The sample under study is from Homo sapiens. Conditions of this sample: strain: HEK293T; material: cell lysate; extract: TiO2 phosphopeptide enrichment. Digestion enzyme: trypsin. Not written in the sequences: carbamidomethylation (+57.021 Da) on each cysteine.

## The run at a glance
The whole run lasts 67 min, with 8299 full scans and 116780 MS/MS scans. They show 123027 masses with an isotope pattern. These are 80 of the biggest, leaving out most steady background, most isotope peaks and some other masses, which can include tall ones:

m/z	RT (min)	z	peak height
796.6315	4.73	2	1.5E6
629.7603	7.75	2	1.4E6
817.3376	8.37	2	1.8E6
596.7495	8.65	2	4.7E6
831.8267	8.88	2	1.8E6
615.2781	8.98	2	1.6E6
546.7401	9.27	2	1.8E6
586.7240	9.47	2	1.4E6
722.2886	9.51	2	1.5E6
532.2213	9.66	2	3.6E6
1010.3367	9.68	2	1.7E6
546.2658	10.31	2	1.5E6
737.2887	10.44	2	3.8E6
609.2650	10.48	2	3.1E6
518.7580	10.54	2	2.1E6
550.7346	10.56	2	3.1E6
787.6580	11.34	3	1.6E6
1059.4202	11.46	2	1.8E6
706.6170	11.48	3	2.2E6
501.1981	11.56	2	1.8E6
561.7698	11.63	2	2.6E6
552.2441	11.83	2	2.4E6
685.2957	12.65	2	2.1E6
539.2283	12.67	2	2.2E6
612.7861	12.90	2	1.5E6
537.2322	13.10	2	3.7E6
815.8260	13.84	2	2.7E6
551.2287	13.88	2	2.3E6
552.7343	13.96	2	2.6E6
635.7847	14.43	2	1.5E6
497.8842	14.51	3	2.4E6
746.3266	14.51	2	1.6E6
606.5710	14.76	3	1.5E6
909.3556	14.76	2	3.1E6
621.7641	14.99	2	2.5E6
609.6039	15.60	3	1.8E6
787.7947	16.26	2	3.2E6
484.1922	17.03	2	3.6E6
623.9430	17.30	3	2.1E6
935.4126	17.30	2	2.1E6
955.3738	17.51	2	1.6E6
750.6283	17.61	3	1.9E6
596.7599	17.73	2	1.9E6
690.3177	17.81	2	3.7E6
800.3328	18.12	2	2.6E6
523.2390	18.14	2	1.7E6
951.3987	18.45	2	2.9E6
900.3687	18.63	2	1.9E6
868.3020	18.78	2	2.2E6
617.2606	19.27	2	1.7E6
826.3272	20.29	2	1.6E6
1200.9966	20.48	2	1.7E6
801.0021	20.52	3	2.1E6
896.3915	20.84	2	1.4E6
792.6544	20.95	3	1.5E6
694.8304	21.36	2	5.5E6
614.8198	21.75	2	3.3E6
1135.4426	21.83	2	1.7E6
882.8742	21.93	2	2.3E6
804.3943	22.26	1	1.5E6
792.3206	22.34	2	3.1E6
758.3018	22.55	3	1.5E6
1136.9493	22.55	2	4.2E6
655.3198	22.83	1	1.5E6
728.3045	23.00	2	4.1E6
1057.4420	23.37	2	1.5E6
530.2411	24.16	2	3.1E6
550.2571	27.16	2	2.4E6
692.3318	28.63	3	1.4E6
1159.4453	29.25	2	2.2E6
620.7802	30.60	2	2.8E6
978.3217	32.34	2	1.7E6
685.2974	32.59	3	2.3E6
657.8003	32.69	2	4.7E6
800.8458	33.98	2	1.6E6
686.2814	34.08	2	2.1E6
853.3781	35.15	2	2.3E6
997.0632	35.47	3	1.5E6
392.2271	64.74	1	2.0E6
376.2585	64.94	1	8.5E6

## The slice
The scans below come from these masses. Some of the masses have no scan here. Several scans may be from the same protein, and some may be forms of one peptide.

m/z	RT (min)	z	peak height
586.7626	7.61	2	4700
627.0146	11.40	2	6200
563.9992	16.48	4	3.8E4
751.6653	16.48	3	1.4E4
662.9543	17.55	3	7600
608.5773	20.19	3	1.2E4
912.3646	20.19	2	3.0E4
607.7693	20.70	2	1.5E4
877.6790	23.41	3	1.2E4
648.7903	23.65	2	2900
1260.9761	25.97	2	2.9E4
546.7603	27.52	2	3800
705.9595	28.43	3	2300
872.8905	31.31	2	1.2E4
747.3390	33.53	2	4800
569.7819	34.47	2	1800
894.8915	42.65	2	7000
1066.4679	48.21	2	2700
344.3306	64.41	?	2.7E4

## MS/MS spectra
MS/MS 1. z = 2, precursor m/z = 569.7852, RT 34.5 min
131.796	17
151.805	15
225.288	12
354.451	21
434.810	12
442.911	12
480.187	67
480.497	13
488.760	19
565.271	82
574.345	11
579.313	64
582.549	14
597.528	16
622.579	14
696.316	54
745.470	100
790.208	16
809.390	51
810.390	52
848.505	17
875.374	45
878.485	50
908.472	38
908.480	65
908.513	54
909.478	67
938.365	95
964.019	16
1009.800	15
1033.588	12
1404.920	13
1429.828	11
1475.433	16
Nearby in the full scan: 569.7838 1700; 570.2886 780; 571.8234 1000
Interpreted peaks: 565.271: y4, 696.316: y5 +M, 809.390: y6 +L, 908.472: y7 +V, 810.390: y6 isotope
Peptide call: TEVLMENFR, probability 90%

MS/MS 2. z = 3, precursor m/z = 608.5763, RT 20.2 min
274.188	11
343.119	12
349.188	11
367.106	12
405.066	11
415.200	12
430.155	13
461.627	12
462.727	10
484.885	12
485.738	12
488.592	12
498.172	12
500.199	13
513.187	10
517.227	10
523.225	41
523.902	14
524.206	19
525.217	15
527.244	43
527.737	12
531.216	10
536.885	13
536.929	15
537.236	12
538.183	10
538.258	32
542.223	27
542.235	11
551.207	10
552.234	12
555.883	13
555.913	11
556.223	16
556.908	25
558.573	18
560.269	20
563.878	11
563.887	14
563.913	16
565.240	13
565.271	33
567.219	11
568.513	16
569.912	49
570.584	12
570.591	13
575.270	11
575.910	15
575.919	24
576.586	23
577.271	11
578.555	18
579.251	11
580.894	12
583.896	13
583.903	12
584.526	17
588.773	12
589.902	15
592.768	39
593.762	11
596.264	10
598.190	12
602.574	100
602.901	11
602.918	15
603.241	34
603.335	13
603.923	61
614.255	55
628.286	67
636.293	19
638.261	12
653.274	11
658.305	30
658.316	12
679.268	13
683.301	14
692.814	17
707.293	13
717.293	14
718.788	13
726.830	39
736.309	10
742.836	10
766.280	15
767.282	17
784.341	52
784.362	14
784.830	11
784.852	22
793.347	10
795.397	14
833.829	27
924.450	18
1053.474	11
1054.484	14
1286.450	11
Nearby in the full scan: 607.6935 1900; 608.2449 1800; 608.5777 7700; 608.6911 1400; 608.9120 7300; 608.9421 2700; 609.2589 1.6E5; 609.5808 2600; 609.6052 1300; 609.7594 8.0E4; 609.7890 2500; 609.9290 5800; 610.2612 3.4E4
Interpreted peaks: 538.258: y5, 795.397: y7 +EK, 924.450: y8 +E, 462.727: y8++, 1053.474: y9 +E, 527.244: y9++, 592.768: y10++ +M, 628.286: y11++ +A, 555.883: y14+++ +DS[Phospho]Q, 1286.450: b11, 683.301: y12-H2O++, 726.830: y13-H3PO4++, 784.341: y14-H3PO4++, 343.119: b4-H3PO4, 542.223: b6-H3PO4, 736.309: b14-H3PO4++, 575.919: p-H3PO4+++, 602.574: p-H2O+++, 602.901: p-NH3+++, 1054.484: y9 isotope
Peptide call: GTDS[Phospho]QAMEEEKPEGHV, probability 90% or GT[Phospho]DSQAMEEEKPEGHV, probability 10%

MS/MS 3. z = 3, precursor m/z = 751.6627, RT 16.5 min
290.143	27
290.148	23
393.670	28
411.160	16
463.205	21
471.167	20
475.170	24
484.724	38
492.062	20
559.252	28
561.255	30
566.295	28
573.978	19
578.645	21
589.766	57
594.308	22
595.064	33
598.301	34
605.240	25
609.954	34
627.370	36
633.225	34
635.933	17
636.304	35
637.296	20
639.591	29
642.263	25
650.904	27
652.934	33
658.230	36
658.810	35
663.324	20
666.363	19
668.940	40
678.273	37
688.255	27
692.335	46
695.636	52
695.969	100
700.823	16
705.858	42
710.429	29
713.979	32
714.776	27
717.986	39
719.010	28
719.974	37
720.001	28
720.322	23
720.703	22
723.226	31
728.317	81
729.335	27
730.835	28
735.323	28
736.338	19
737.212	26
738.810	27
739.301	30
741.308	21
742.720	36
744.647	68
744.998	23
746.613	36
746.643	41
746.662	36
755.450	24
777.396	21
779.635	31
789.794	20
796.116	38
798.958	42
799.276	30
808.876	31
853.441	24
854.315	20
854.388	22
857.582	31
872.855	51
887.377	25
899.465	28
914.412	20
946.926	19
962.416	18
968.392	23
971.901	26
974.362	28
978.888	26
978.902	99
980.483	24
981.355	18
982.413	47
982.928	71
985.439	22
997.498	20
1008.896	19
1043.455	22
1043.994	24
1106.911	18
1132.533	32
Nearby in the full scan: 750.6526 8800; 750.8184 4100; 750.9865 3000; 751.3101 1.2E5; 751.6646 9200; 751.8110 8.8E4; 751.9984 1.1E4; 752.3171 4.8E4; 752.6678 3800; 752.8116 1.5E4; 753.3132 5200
Interpreted peaks: 290.148: y2 +DR, 739.301: y6, 738.810: y15++, 872.855: y19++, 978.902: y21++ +PD, 652.934: y21+++, 695.636: y22+++ +K, 566.295: b6, 777.396: b9 +PGG, 1132.533: b14, 700.823: b16++ +HM, 729.335: b17++ +G, 982.413: b22++, 720.322: b17-H2O++, 887.377: b20-H2O++, 695.969: y22+++ isotope
Peptide call: APKPDGPGGGPGGSHMGGNYGDDR, probability 90%

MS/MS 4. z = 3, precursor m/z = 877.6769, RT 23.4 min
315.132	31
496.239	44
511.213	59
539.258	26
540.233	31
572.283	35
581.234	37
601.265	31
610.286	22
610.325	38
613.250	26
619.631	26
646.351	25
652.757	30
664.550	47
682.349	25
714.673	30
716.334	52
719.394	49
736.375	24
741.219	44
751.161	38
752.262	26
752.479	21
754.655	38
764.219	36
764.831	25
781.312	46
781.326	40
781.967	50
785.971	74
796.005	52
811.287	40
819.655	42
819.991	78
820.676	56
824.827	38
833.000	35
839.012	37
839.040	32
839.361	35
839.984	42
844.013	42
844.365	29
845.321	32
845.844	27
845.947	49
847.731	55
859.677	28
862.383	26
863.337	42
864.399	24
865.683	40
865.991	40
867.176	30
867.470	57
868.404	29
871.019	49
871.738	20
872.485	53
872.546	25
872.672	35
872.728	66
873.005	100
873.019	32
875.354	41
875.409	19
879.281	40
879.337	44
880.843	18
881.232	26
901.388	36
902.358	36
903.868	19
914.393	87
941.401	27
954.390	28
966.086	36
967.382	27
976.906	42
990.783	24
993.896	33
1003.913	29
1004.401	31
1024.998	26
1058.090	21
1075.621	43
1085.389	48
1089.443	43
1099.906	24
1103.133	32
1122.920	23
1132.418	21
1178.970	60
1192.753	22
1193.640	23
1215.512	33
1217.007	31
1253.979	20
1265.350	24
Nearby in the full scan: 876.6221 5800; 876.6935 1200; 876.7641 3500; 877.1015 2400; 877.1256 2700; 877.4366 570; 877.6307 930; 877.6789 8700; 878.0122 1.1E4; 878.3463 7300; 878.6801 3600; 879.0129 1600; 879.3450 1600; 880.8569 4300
Interpreted peaks: 781.312: y14++, 824.827: y15++ +S, 875.354: y16++ +T, 903.868: y17++ +G, 954.390: y18++ +T, 785.971: y22+++, 819.655: y23+++ +T, 993.896: b21-H3PO4++, 819.991: y23+++ isotope
Peptide call: SSTPSS[Phospho]PTGTSSSDS[Phospho]GGHHIGWGER, probability 10% or SSTPSS[Phospho]PTGTSSS[Phospho]DSGGHHIGWGER, probability 10% or SST[Phospho]PSSPTGTSSSDS[Phospho]GGHHIGWGER, probability 10% or S[Phospho]STPSSPTGTSSSDS[Phospho]GGHHIGWGER, probability 5%

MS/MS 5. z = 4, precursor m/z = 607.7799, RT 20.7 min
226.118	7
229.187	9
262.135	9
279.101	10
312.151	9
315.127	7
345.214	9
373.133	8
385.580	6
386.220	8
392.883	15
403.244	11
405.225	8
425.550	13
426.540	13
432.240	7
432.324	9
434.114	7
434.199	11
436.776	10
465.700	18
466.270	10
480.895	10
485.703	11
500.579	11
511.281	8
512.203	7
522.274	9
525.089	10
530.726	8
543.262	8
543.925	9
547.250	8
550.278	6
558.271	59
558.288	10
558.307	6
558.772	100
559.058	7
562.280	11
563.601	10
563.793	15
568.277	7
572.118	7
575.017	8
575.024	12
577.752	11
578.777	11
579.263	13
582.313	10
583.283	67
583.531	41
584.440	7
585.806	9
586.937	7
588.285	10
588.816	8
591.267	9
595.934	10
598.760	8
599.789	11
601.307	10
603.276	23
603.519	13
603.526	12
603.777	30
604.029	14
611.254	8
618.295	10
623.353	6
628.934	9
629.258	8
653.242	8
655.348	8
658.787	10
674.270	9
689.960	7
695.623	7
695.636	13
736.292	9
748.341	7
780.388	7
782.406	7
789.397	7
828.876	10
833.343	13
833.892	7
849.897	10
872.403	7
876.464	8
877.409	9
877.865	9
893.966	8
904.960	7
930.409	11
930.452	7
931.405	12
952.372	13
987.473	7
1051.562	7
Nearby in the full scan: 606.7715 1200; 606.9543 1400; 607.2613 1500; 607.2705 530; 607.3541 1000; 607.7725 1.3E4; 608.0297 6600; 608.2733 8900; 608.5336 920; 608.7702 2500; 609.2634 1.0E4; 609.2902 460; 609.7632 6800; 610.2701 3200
Interpreted peaks: 345.214: y3 +PTK, 432.240: y4 +S, 577.752: y10++, 522.274: b4, 877.865: b15++, 562.280: b5-NH3, 588.816: b11-H3PO4++, 828.876: b15-H3PO4++, 583.283: p-H3PO4++++, 603.276: p-H2O++++, 603.519: p-NH3++++, 583.531: p-H3PO4++++ isotope, 603.526: p-H2O++++ isotope, 603.777: p-H2O++++ 2nd isotope, 604.029: p-H2O++++ 3rd isotope
Peptide call: RVEHGSGLTRT[Phospho]PS[Phospho]SEEISPTK, probability 15% or RVEHGSGLTRT[Phospho]PSS[Phospho]EEISPTK, probability 15% or RVEHGS[Phospho]GLTRTPSS[Phospho]EEISPTK, probability 10% or RVEHGS[Phospho]GLTRTPS[Phospho]SEEISPTK, probability 10%

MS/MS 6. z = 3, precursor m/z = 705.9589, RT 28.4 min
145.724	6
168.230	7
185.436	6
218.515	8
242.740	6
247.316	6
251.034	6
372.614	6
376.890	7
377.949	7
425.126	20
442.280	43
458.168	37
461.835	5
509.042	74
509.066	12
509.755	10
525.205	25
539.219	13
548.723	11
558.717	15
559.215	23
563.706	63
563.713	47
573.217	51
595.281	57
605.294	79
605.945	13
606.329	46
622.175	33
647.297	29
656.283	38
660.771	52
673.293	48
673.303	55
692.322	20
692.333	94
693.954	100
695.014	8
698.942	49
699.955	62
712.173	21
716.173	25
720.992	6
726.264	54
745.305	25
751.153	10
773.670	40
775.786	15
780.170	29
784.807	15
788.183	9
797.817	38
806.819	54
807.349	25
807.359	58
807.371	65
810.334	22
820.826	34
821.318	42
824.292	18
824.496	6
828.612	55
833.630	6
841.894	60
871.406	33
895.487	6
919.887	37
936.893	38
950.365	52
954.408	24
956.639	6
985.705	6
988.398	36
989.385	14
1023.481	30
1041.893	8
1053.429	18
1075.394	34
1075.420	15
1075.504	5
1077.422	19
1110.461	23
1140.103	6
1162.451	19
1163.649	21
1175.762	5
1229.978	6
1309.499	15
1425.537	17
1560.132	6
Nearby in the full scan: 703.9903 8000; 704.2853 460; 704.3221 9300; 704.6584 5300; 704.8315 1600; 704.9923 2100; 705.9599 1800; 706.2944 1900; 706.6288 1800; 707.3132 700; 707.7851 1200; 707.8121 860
Interpreted peaks: 605.294: y6, 692.333: y7 +S, 807.359: y8 +D, 936.893: y16++, 988.398: b7, 1075.420: b8 +S, 1162.451: b9 +S, 1309.499: b10 +F, 784.807: b13++ +DSG, 1110.461: y11-H2O, 824.292: b6-NH3, 573.217: b9-NH3++, 775.786: b13-H2O++, 673.303: p-H3PO4+++, 699.955: p-H2O+++
Peptide call: DQEKPY[Phospho]FSSFDSGASTNR, probability 90%

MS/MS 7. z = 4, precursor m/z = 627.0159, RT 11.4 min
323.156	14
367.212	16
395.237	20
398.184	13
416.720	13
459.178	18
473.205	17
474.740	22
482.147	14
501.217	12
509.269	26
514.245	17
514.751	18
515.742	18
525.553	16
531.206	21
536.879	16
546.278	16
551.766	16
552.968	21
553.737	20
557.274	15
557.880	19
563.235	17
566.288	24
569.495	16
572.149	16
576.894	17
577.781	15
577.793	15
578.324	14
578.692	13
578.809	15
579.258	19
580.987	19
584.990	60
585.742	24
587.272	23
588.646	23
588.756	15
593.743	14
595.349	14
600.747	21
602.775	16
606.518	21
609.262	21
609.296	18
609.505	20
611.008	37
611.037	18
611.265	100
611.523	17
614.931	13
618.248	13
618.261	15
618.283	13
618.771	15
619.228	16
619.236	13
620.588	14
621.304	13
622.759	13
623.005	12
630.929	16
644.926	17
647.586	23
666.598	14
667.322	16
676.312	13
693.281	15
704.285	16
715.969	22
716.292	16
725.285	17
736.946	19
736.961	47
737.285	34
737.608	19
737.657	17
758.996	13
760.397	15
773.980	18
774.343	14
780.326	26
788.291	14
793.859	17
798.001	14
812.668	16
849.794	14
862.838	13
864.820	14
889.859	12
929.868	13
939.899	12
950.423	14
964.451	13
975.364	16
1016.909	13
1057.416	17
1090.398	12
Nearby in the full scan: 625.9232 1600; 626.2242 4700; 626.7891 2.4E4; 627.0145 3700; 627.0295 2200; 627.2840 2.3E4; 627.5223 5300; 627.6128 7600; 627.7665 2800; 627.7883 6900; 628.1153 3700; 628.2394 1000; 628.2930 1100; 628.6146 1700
Interpreted peaks: 975.364: y7, 557.880: y15+++, 864.820: y16++ +G, 576.894: y16+++, 736.961: y22+++, 552.968: y22++++, 584.990: y23++++ +K, 509.269: b5, 566.288: b6 +G, 514.245: b13-H2O++, 514.751: b13-NH3++, 611.008: p-CH4SO++++, 622.759: p-NH3++++, 623.005: p-NH3++++ isotope
Peptide call: APKPDGPGGGPGGSHM[Oxidation]GGNY[Phospho]GDDRR, probability 85% or APKPDGPGGGPGGS[Phospho]HM[Oxidation]GGNYGDDRR, probability 5%

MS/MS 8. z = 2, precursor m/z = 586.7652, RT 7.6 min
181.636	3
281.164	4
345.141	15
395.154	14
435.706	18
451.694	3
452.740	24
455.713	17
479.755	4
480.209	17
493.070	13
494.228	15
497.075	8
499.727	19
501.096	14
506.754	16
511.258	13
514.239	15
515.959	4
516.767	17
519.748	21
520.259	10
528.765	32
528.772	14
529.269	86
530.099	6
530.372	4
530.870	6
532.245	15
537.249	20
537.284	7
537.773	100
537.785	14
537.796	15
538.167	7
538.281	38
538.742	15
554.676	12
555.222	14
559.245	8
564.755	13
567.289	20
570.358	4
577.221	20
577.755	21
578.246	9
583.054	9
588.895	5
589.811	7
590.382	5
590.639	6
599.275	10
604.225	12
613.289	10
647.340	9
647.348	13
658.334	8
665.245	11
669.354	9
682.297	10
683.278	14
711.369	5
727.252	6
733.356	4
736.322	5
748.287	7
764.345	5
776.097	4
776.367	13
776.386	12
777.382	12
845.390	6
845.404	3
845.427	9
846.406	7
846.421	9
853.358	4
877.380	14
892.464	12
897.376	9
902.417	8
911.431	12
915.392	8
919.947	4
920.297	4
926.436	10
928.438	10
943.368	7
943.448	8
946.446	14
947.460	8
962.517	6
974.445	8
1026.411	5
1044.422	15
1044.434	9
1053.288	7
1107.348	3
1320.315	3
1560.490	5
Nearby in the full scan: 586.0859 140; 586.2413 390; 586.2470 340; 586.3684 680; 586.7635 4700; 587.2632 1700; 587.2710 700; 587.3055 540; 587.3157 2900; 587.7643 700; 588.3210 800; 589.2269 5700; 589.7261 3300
Interpreted peaks: 647.340: y6, 776.386: y7 +E, 943.368: y8 +S[Phospho], 1044.422: y9 +T, 897.376: b8, 1026.411: b9 +E, 845.404: y8-H3PO4, 946.446: y9-H3PO4, 665.245: b6-NH3, 928.438: b9-H3PO4, 537.773: p-H3PO4++, 577.755: p-H2O++, 578.246: p-NH3++
Peptide call: KTS[Phospho]EGVTNEK, probability 80% or KT[Phospho]SEGVTNEK, probability 15%

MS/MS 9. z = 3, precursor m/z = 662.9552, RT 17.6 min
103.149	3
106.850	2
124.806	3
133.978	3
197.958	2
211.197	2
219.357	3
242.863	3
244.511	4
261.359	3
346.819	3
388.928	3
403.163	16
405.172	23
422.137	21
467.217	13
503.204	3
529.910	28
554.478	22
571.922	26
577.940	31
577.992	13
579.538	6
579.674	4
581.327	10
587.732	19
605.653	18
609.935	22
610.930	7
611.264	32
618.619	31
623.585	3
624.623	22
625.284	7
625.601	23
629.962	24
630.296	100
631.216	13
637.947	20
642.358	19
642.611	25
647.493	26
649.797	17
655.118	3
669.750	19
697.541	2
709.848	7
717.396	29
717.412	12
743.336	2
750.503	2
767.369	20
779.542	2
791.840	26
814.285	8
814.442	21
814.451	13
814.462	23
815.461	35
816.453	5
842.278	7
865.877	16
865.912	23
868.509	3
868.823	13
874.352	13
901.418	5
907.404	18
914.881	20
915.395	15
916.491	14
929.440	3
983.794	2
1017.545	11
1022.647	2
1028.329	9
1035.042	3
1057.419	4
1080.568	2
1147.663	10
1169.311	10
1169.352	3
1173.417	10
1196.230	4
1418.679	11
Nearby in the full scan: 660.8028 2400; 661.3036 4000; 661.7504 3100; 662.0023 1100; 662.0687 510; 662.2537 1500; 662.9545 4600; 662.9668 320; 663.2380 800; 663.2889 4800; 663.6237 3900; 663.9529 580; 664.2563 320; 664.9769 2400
Interpreted peaks: 717.396: y7, 814.442: y8 +P, 1418.679: y13, 709.848: y13++, 767.369: y14++ +D, 914.881: y16++ +S[Phospho]Q, 842.278: b7, 1173.417: b10 +ETT, 642.358: y6-H2O, 865.912: y16-H3PO4++, 901.418: y17-H3PO4++, 631.216: b6-H3PO4, 814.285: a7, 630.296: p-H3PO4+++, 403.163: int CIE
Peptide call: SAS[Phospho]QDCIETTPGAQEGKK, probability 75% or S[Phospho]ASQDCIETTPGAQEGKK, probability 15%

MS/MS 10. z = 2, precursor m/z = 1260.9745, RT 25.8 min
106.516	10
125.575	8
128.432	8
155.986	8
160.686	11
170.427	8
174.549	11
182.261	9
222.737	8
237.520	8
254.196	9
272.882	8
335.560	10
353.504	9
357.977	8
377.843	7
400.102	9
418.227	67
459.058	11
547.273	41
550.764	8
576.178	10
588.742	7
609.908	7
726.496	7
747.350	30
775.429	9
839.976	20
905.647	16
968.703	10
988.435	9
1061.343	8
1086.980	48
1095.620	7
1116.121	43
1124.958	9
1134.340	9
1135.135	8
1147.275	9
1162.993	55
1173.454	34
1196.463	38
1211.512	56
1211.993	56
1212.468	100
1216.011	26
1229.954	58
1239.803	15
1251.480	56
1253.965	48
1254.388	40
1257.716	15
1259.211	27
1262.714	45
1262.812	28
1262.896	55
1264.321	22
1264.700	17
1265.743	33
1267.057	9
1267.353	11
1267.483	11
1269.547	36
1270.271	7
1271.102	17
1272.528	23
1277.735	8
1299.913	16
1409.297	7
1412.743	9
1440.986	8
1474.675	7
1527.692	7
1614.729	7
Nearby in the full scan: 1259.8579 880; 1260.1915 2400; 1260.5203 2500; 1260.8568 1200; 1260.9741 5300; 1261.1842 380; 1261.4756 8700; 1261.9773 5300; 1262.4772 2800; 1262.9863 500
Interpreted peaks: 418.227: y4, 547.273: y5 +E, 747.350: y7 +EA, 988.435: y10-H2O, 1211.993: p-H3PO4++
Peptide call: RT[Phospho]EGY[Phospho]AAFQEDSSGDEAESPSK, probability 20% or RTEGY[Phospho]AAFQEDS[Phospho]SGDEAESPSK, probability 20% or RTEGY[Phospho]AAFQEDSS[Phospho]GDEAESPSK, probability 15% or RTEGYAAFQEDS[Phospho]S[Phospho]GDEAESPSK, probability 5%

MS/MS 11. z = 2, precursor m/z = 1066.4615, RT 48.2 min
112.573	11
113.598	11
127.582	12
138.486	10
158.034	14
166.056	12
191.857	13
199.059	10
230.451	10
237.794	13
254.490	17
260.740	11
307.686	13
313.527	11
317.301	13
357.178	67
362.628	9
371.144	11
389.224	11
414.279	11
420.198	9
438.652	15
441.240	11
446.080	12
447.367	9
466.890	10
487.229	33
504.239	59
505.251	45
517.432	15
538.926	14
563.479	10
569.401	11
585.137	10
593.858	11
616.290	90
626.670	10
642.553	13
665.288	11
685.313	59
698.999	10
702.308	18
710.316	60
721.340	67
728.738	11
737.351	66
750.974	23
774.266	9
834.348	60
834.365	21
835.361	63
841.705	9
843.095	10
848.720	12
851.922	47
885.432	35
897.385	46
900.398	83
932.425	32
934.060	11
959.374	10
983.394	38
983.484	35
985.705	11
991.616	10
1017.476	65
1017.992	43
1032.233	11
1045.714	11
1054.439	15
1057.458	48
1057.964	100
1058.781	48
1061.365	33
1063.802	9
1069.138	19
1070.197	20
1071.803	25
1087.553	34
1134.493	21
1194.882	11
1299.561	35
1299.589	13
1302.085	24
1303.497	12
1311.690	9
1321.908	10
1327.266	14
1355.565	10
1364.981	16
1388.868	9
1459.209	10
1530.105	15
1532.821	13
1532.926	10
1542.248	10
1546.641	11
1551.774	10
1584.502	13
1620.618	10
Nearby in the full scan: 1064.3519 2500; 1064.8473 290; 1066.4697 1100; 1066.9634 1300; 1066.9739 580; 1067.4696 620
Interpreted peaks: 616.290: y5, 983.394: y8 +SLS[Phospho], 1054.439: y9 +A, 504.239: b5, 834.365: b8 +SEN, 685.313: y6-H3PO4, 885.432: y8-H3PO4, 702.308: b7-H2O, 1017.476: p-H3PO4++, 1057.458: p-H2O++, 1057.964: p-NH3++
Peptide call: EGFGLSENPFASLS[Phospho]PDEQK, probability 90%

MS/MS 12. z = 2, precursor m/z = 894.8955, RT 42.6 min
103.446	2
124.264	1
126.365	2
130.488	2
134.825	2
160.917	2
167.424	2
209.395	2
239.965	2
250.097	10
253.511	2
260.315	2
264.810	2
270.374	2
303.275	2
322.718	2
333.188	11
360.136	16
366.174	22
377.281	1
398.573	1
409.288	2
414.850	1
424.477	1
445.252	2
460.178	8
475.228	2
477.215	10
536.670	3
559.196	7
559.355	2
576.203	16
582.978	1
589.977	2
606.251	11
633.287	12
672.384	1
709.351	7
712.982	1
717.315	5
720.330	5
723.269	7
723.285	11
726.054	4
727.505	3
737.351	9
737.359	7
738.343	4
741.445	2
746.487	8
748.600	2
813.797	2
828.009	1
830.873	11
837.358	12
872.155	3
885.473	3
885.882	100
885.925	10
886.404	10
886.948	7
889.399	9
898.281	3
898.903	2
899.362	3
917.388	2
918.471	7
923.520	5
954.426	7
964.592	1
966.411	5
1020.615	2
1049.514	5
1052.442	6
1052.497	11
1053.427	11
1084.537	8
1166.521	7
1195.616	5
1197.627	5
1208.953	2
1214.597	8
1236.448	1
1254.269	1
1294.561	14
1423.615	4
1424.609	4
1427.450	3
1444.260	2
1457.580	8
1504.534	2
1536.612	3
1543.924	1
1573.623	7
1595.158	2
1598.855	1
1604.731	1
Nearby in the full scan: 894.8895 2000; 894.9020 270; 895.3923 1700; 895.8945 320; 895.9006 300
Interpreted peaks: 576.203: y4, 723.269: y5 +F, 1052.442: y8 +SEL, 1294.561: y10 +EI, 1423.615: y11 +E, 366.174: b3 +EHV, 737.351: b6 +EEI, 477.215: b8++ +SE, 606.251: b5-H2O, 709.351: a6, 885.882: p-H2O++, 1424.609: y11 isotope
Peptide call: EHVEEISELFY[Phospho]DAK, probability 90%

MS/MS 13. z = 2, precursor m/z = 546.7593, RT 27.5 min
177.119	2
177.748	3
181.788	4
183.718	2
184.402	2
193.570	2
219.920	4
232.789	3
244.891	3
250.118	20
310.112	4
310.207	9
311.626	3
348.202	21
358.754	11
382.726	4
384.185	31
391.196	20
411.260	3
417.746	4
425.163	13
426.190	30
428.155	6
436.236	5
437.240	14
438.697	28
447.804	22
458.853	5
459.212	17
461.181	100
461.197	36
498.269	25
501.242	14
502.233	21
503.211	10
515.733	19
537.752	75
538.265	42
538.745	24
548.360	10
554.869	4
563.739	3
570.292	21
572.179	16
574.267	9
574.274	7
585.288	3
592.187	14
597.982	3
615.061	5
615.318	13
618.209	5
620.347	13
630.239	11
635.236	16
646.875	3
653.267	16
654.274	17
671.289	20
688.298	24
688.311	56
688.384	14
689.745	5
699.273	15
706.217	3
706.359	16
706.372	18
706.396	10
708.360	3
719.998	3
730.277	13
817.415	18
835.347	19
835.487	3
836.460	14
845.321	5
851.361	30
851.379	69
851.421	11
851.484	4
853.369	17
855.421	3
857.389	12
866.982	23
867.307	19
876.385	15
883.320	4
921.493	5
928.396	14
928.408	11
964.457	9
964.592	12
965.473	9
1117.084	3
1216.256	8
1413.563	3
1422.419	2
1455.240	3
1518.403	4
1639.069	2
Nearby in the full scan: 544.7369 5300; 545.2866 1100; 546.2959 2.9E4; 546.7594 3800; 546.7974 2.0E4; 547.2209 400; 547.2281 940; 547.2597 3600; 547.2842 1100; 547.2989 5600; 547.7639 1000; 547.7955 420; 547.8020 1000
Interpreted peaks: 461.181: y3 +Y[Phospho]AK, 574.267: y4 +I, 688.311: y5 +N, 426.190: y6++ +Y, 964.457: y7 +L, 671.289: y5-NH3, 501.242: b4-H2O, 502.233: b4-NH3, 615.318: b5-NH3, 928.396: b7-H2O, 537.752: p-H2O++
Peptide call: QLYNIY[Phospho]AK, probability 99%

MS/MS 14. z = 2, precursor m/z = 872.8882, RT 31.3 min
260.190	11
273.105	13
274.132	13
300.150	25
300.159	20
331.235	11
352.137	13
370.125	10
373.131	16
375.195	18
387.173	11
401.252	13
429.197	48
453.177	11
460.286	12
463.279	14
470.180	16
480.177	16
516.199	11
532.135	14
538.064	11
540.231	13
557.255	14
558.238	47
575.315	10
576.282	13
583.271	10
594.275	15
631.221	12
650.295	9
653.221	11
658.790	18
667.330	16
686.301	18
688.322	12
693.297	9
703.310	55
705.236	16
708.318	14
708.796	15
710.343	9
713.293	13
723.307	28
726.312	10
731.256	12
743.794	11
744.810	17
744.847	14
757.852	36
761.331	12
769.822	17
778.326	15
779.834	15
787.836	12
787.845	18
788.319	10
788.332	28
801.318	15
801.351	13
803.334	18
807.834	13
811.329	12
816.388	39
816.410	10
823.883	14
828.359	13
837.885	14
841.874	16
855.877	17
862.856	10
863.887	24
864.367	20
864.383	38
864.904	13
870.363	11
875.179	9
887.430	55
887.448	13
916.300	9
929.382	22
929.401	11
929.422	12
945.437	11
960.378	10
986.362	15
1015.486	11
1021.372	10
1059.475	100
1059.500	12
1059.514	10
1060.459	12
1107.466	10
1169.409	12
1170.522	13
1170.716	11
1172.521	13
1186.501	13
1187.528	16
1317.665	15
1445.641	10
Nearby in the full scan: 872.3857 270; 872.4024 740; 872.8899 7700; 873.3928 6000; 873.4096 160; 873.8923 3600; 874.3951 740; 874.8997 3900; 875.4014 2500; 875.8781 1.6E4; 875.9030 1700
Interpreted peaks: 1187.528: y9, 594.275: y9++, 658.790: y10++ +E, 429.197: b4, 558.238: b5 +E, 540.231: b5-H2O, 863.887: p-H2O++, 864.367: p-NH3++, 864.383: p-H2O++ isotope
Peptide call: EALDELCLMT[Phospho]REGK, probability 60%

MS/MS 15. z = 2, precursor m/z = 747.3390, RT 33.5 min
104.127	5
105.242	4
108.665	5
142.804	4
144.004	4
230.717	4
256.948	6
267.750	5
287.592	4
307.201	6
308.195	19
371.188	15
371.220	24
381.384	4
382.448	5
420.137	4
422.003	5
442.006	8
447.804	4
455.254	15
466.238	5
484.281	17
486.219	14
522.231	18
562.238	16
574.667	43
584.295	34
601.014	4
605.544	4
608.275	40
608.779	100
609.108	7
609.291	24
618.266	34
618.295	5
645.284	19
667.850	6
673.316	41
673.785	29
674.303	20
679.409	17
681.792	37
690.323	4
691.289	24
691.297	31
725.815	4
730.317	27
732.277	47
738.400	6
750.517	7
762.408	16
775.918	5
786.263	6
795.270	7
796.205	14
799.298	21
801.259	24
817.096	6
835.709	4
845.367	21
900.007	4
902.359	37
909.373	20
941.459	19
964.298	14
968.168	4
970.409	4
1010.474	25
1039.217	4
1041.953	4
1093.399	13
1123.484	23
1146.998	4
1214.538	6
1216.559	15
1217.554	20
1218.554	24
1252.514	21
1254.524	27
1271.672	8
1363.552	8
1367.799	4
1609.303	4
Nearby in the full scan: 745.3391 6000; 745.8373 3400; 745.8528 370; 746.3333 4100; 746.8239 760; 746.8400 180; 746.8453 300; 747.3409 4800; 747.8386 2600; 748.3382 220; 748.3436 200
Interpreted peaks: 1123.484: y8, 562.238: y8++, 1252.514: y9 +E, 371.188: b3 +LQE, 486.219: b4 +D, 1093.399: b8, 1363.552: y10-NH3, 681.792: y10-H2O++
Peptide call: LQEDSY[Phospho]NYLIR, probability 65% or LQEDSYNY[Phospho]LIR, probability 20%

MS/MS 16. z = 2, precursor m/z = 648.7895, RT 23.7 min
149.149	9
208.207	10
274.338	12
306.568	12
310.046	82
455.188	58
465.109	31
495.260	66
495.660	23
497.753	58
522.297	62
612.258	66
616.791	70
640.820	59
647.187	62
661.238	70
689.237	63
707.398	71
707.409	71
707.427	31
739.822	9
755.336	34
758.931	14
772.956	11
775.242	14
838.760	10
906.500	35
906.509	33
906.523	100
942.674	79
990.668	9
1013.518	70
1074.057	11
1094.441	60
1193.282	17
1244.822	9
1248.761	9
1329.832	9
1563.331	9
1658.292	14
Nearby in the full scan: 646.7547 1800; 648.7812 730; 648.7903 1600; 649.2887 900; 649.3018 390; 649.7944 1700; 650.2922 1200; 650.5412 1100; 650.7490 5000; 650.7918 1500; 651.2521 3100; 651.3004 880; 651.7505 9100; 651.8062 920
Interpreted peaks: 495.260: y4, 707.409: y6 +VI, 906.509: y8 +QA, 689.237: b5, 661.238: a5, 616.791: p-CH4SO++
Peptide call: Y[Phospho]M[Oxidation]QAVIQYGK, probability 90%

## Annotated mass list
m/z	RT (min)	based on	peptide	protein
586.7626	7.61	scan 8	KTS[Phospho]EGVTNEK (site uncertain)	FKBP5
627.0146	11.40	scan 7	APKPDGPGGGPGGSHM[Oxidation]GGNY[Phospho]GDDRR (site uncertain)	FUS
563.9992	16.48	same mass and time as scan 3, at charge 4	APKPDGPGGGPGGSHMGGNYGDDR	FUS
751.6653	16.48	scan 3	APKPDGPGGGPGGSHMGGNYGDDR	FUS
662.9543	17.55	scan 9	SAS[Phospho]QDCIETTPGAQEGKK (site uncertain)	APBA2
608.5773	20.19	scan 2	GTDS[Phospho]QAMEEEKPEGHV (site uncertain)	FKBP5
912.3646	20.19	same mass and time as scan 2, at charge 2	GTDS[Phospho]QAMEEEKPEGHV (site uncertain)	FKBP5
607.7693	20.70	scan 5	RVEHGSGLTRT[Phospho]PS[Phospho]SEEISPTK (only a guess)	RALBP1, if the peptide is right
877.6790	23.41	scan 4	SSTPSS[Phospho]PTGTSSSDS[Phospho]GGHHIGWGER (only a guess)	PHKA2, if the peptide is right
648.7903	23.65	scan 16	Y[Phospho]M[Oxidation]QAVIQYGK	FKBP5
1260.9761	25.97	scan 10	RT[Phospho]EGY[Phospho]AAFQEDSSGDEAESPSK (only a guess)	RALBP1, if the peptide is right
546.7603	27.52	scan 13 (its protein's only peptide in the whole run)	QLYNIY[Phospho]AK	CLPP (rests on one peptide)
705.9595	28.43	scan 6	DQEKPY[Phospho]FSSFDSGASTNR	NUP42
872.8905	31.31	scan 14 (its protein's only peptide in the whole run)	EALDELCLMT[Phospho]REGK (uncertain)	ZFAT, if the peptide is right (rests on one peptide)
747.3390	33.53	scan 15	LQEDSY[Phospho]NYLIR (site uncertain)	TAF5L
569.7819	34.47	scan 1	TEVLMENFR	RUVBL1
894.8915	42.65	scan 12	EHVEEISELFY[Phospho]DAK	RUVBL1
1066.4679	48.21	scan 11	EGFGLSENPFASLS[Phospho]PDEQK	NUP42
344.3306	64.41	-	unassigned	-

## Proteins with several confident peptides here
- Scans 1 and 12: 2 peptides of RuvB-like 1 (RUVBL1, Q9Y265). These scans cover residues 109-117 and 428-441 of its 456 residues.
- Scans 2, 8 and 16: 3 peptides of Peptidyl-prolyl cis-trans isomerase FKBP5 (FKBP5, Q13451). These scans cover residues 284-293 and 432-457 of its 457 residues.
- Scans 3 and 7: 2 peptides of RNA-binding protein FUS (FUS, P35637). These scans cover residues 449-473 of its 526 residues.
- Scans 6 and 11: 2 peptides of Nucleoporin NUP42 (NUP42, O15504). These scans cover residues 74-91 and 93-111 of its 423 residues.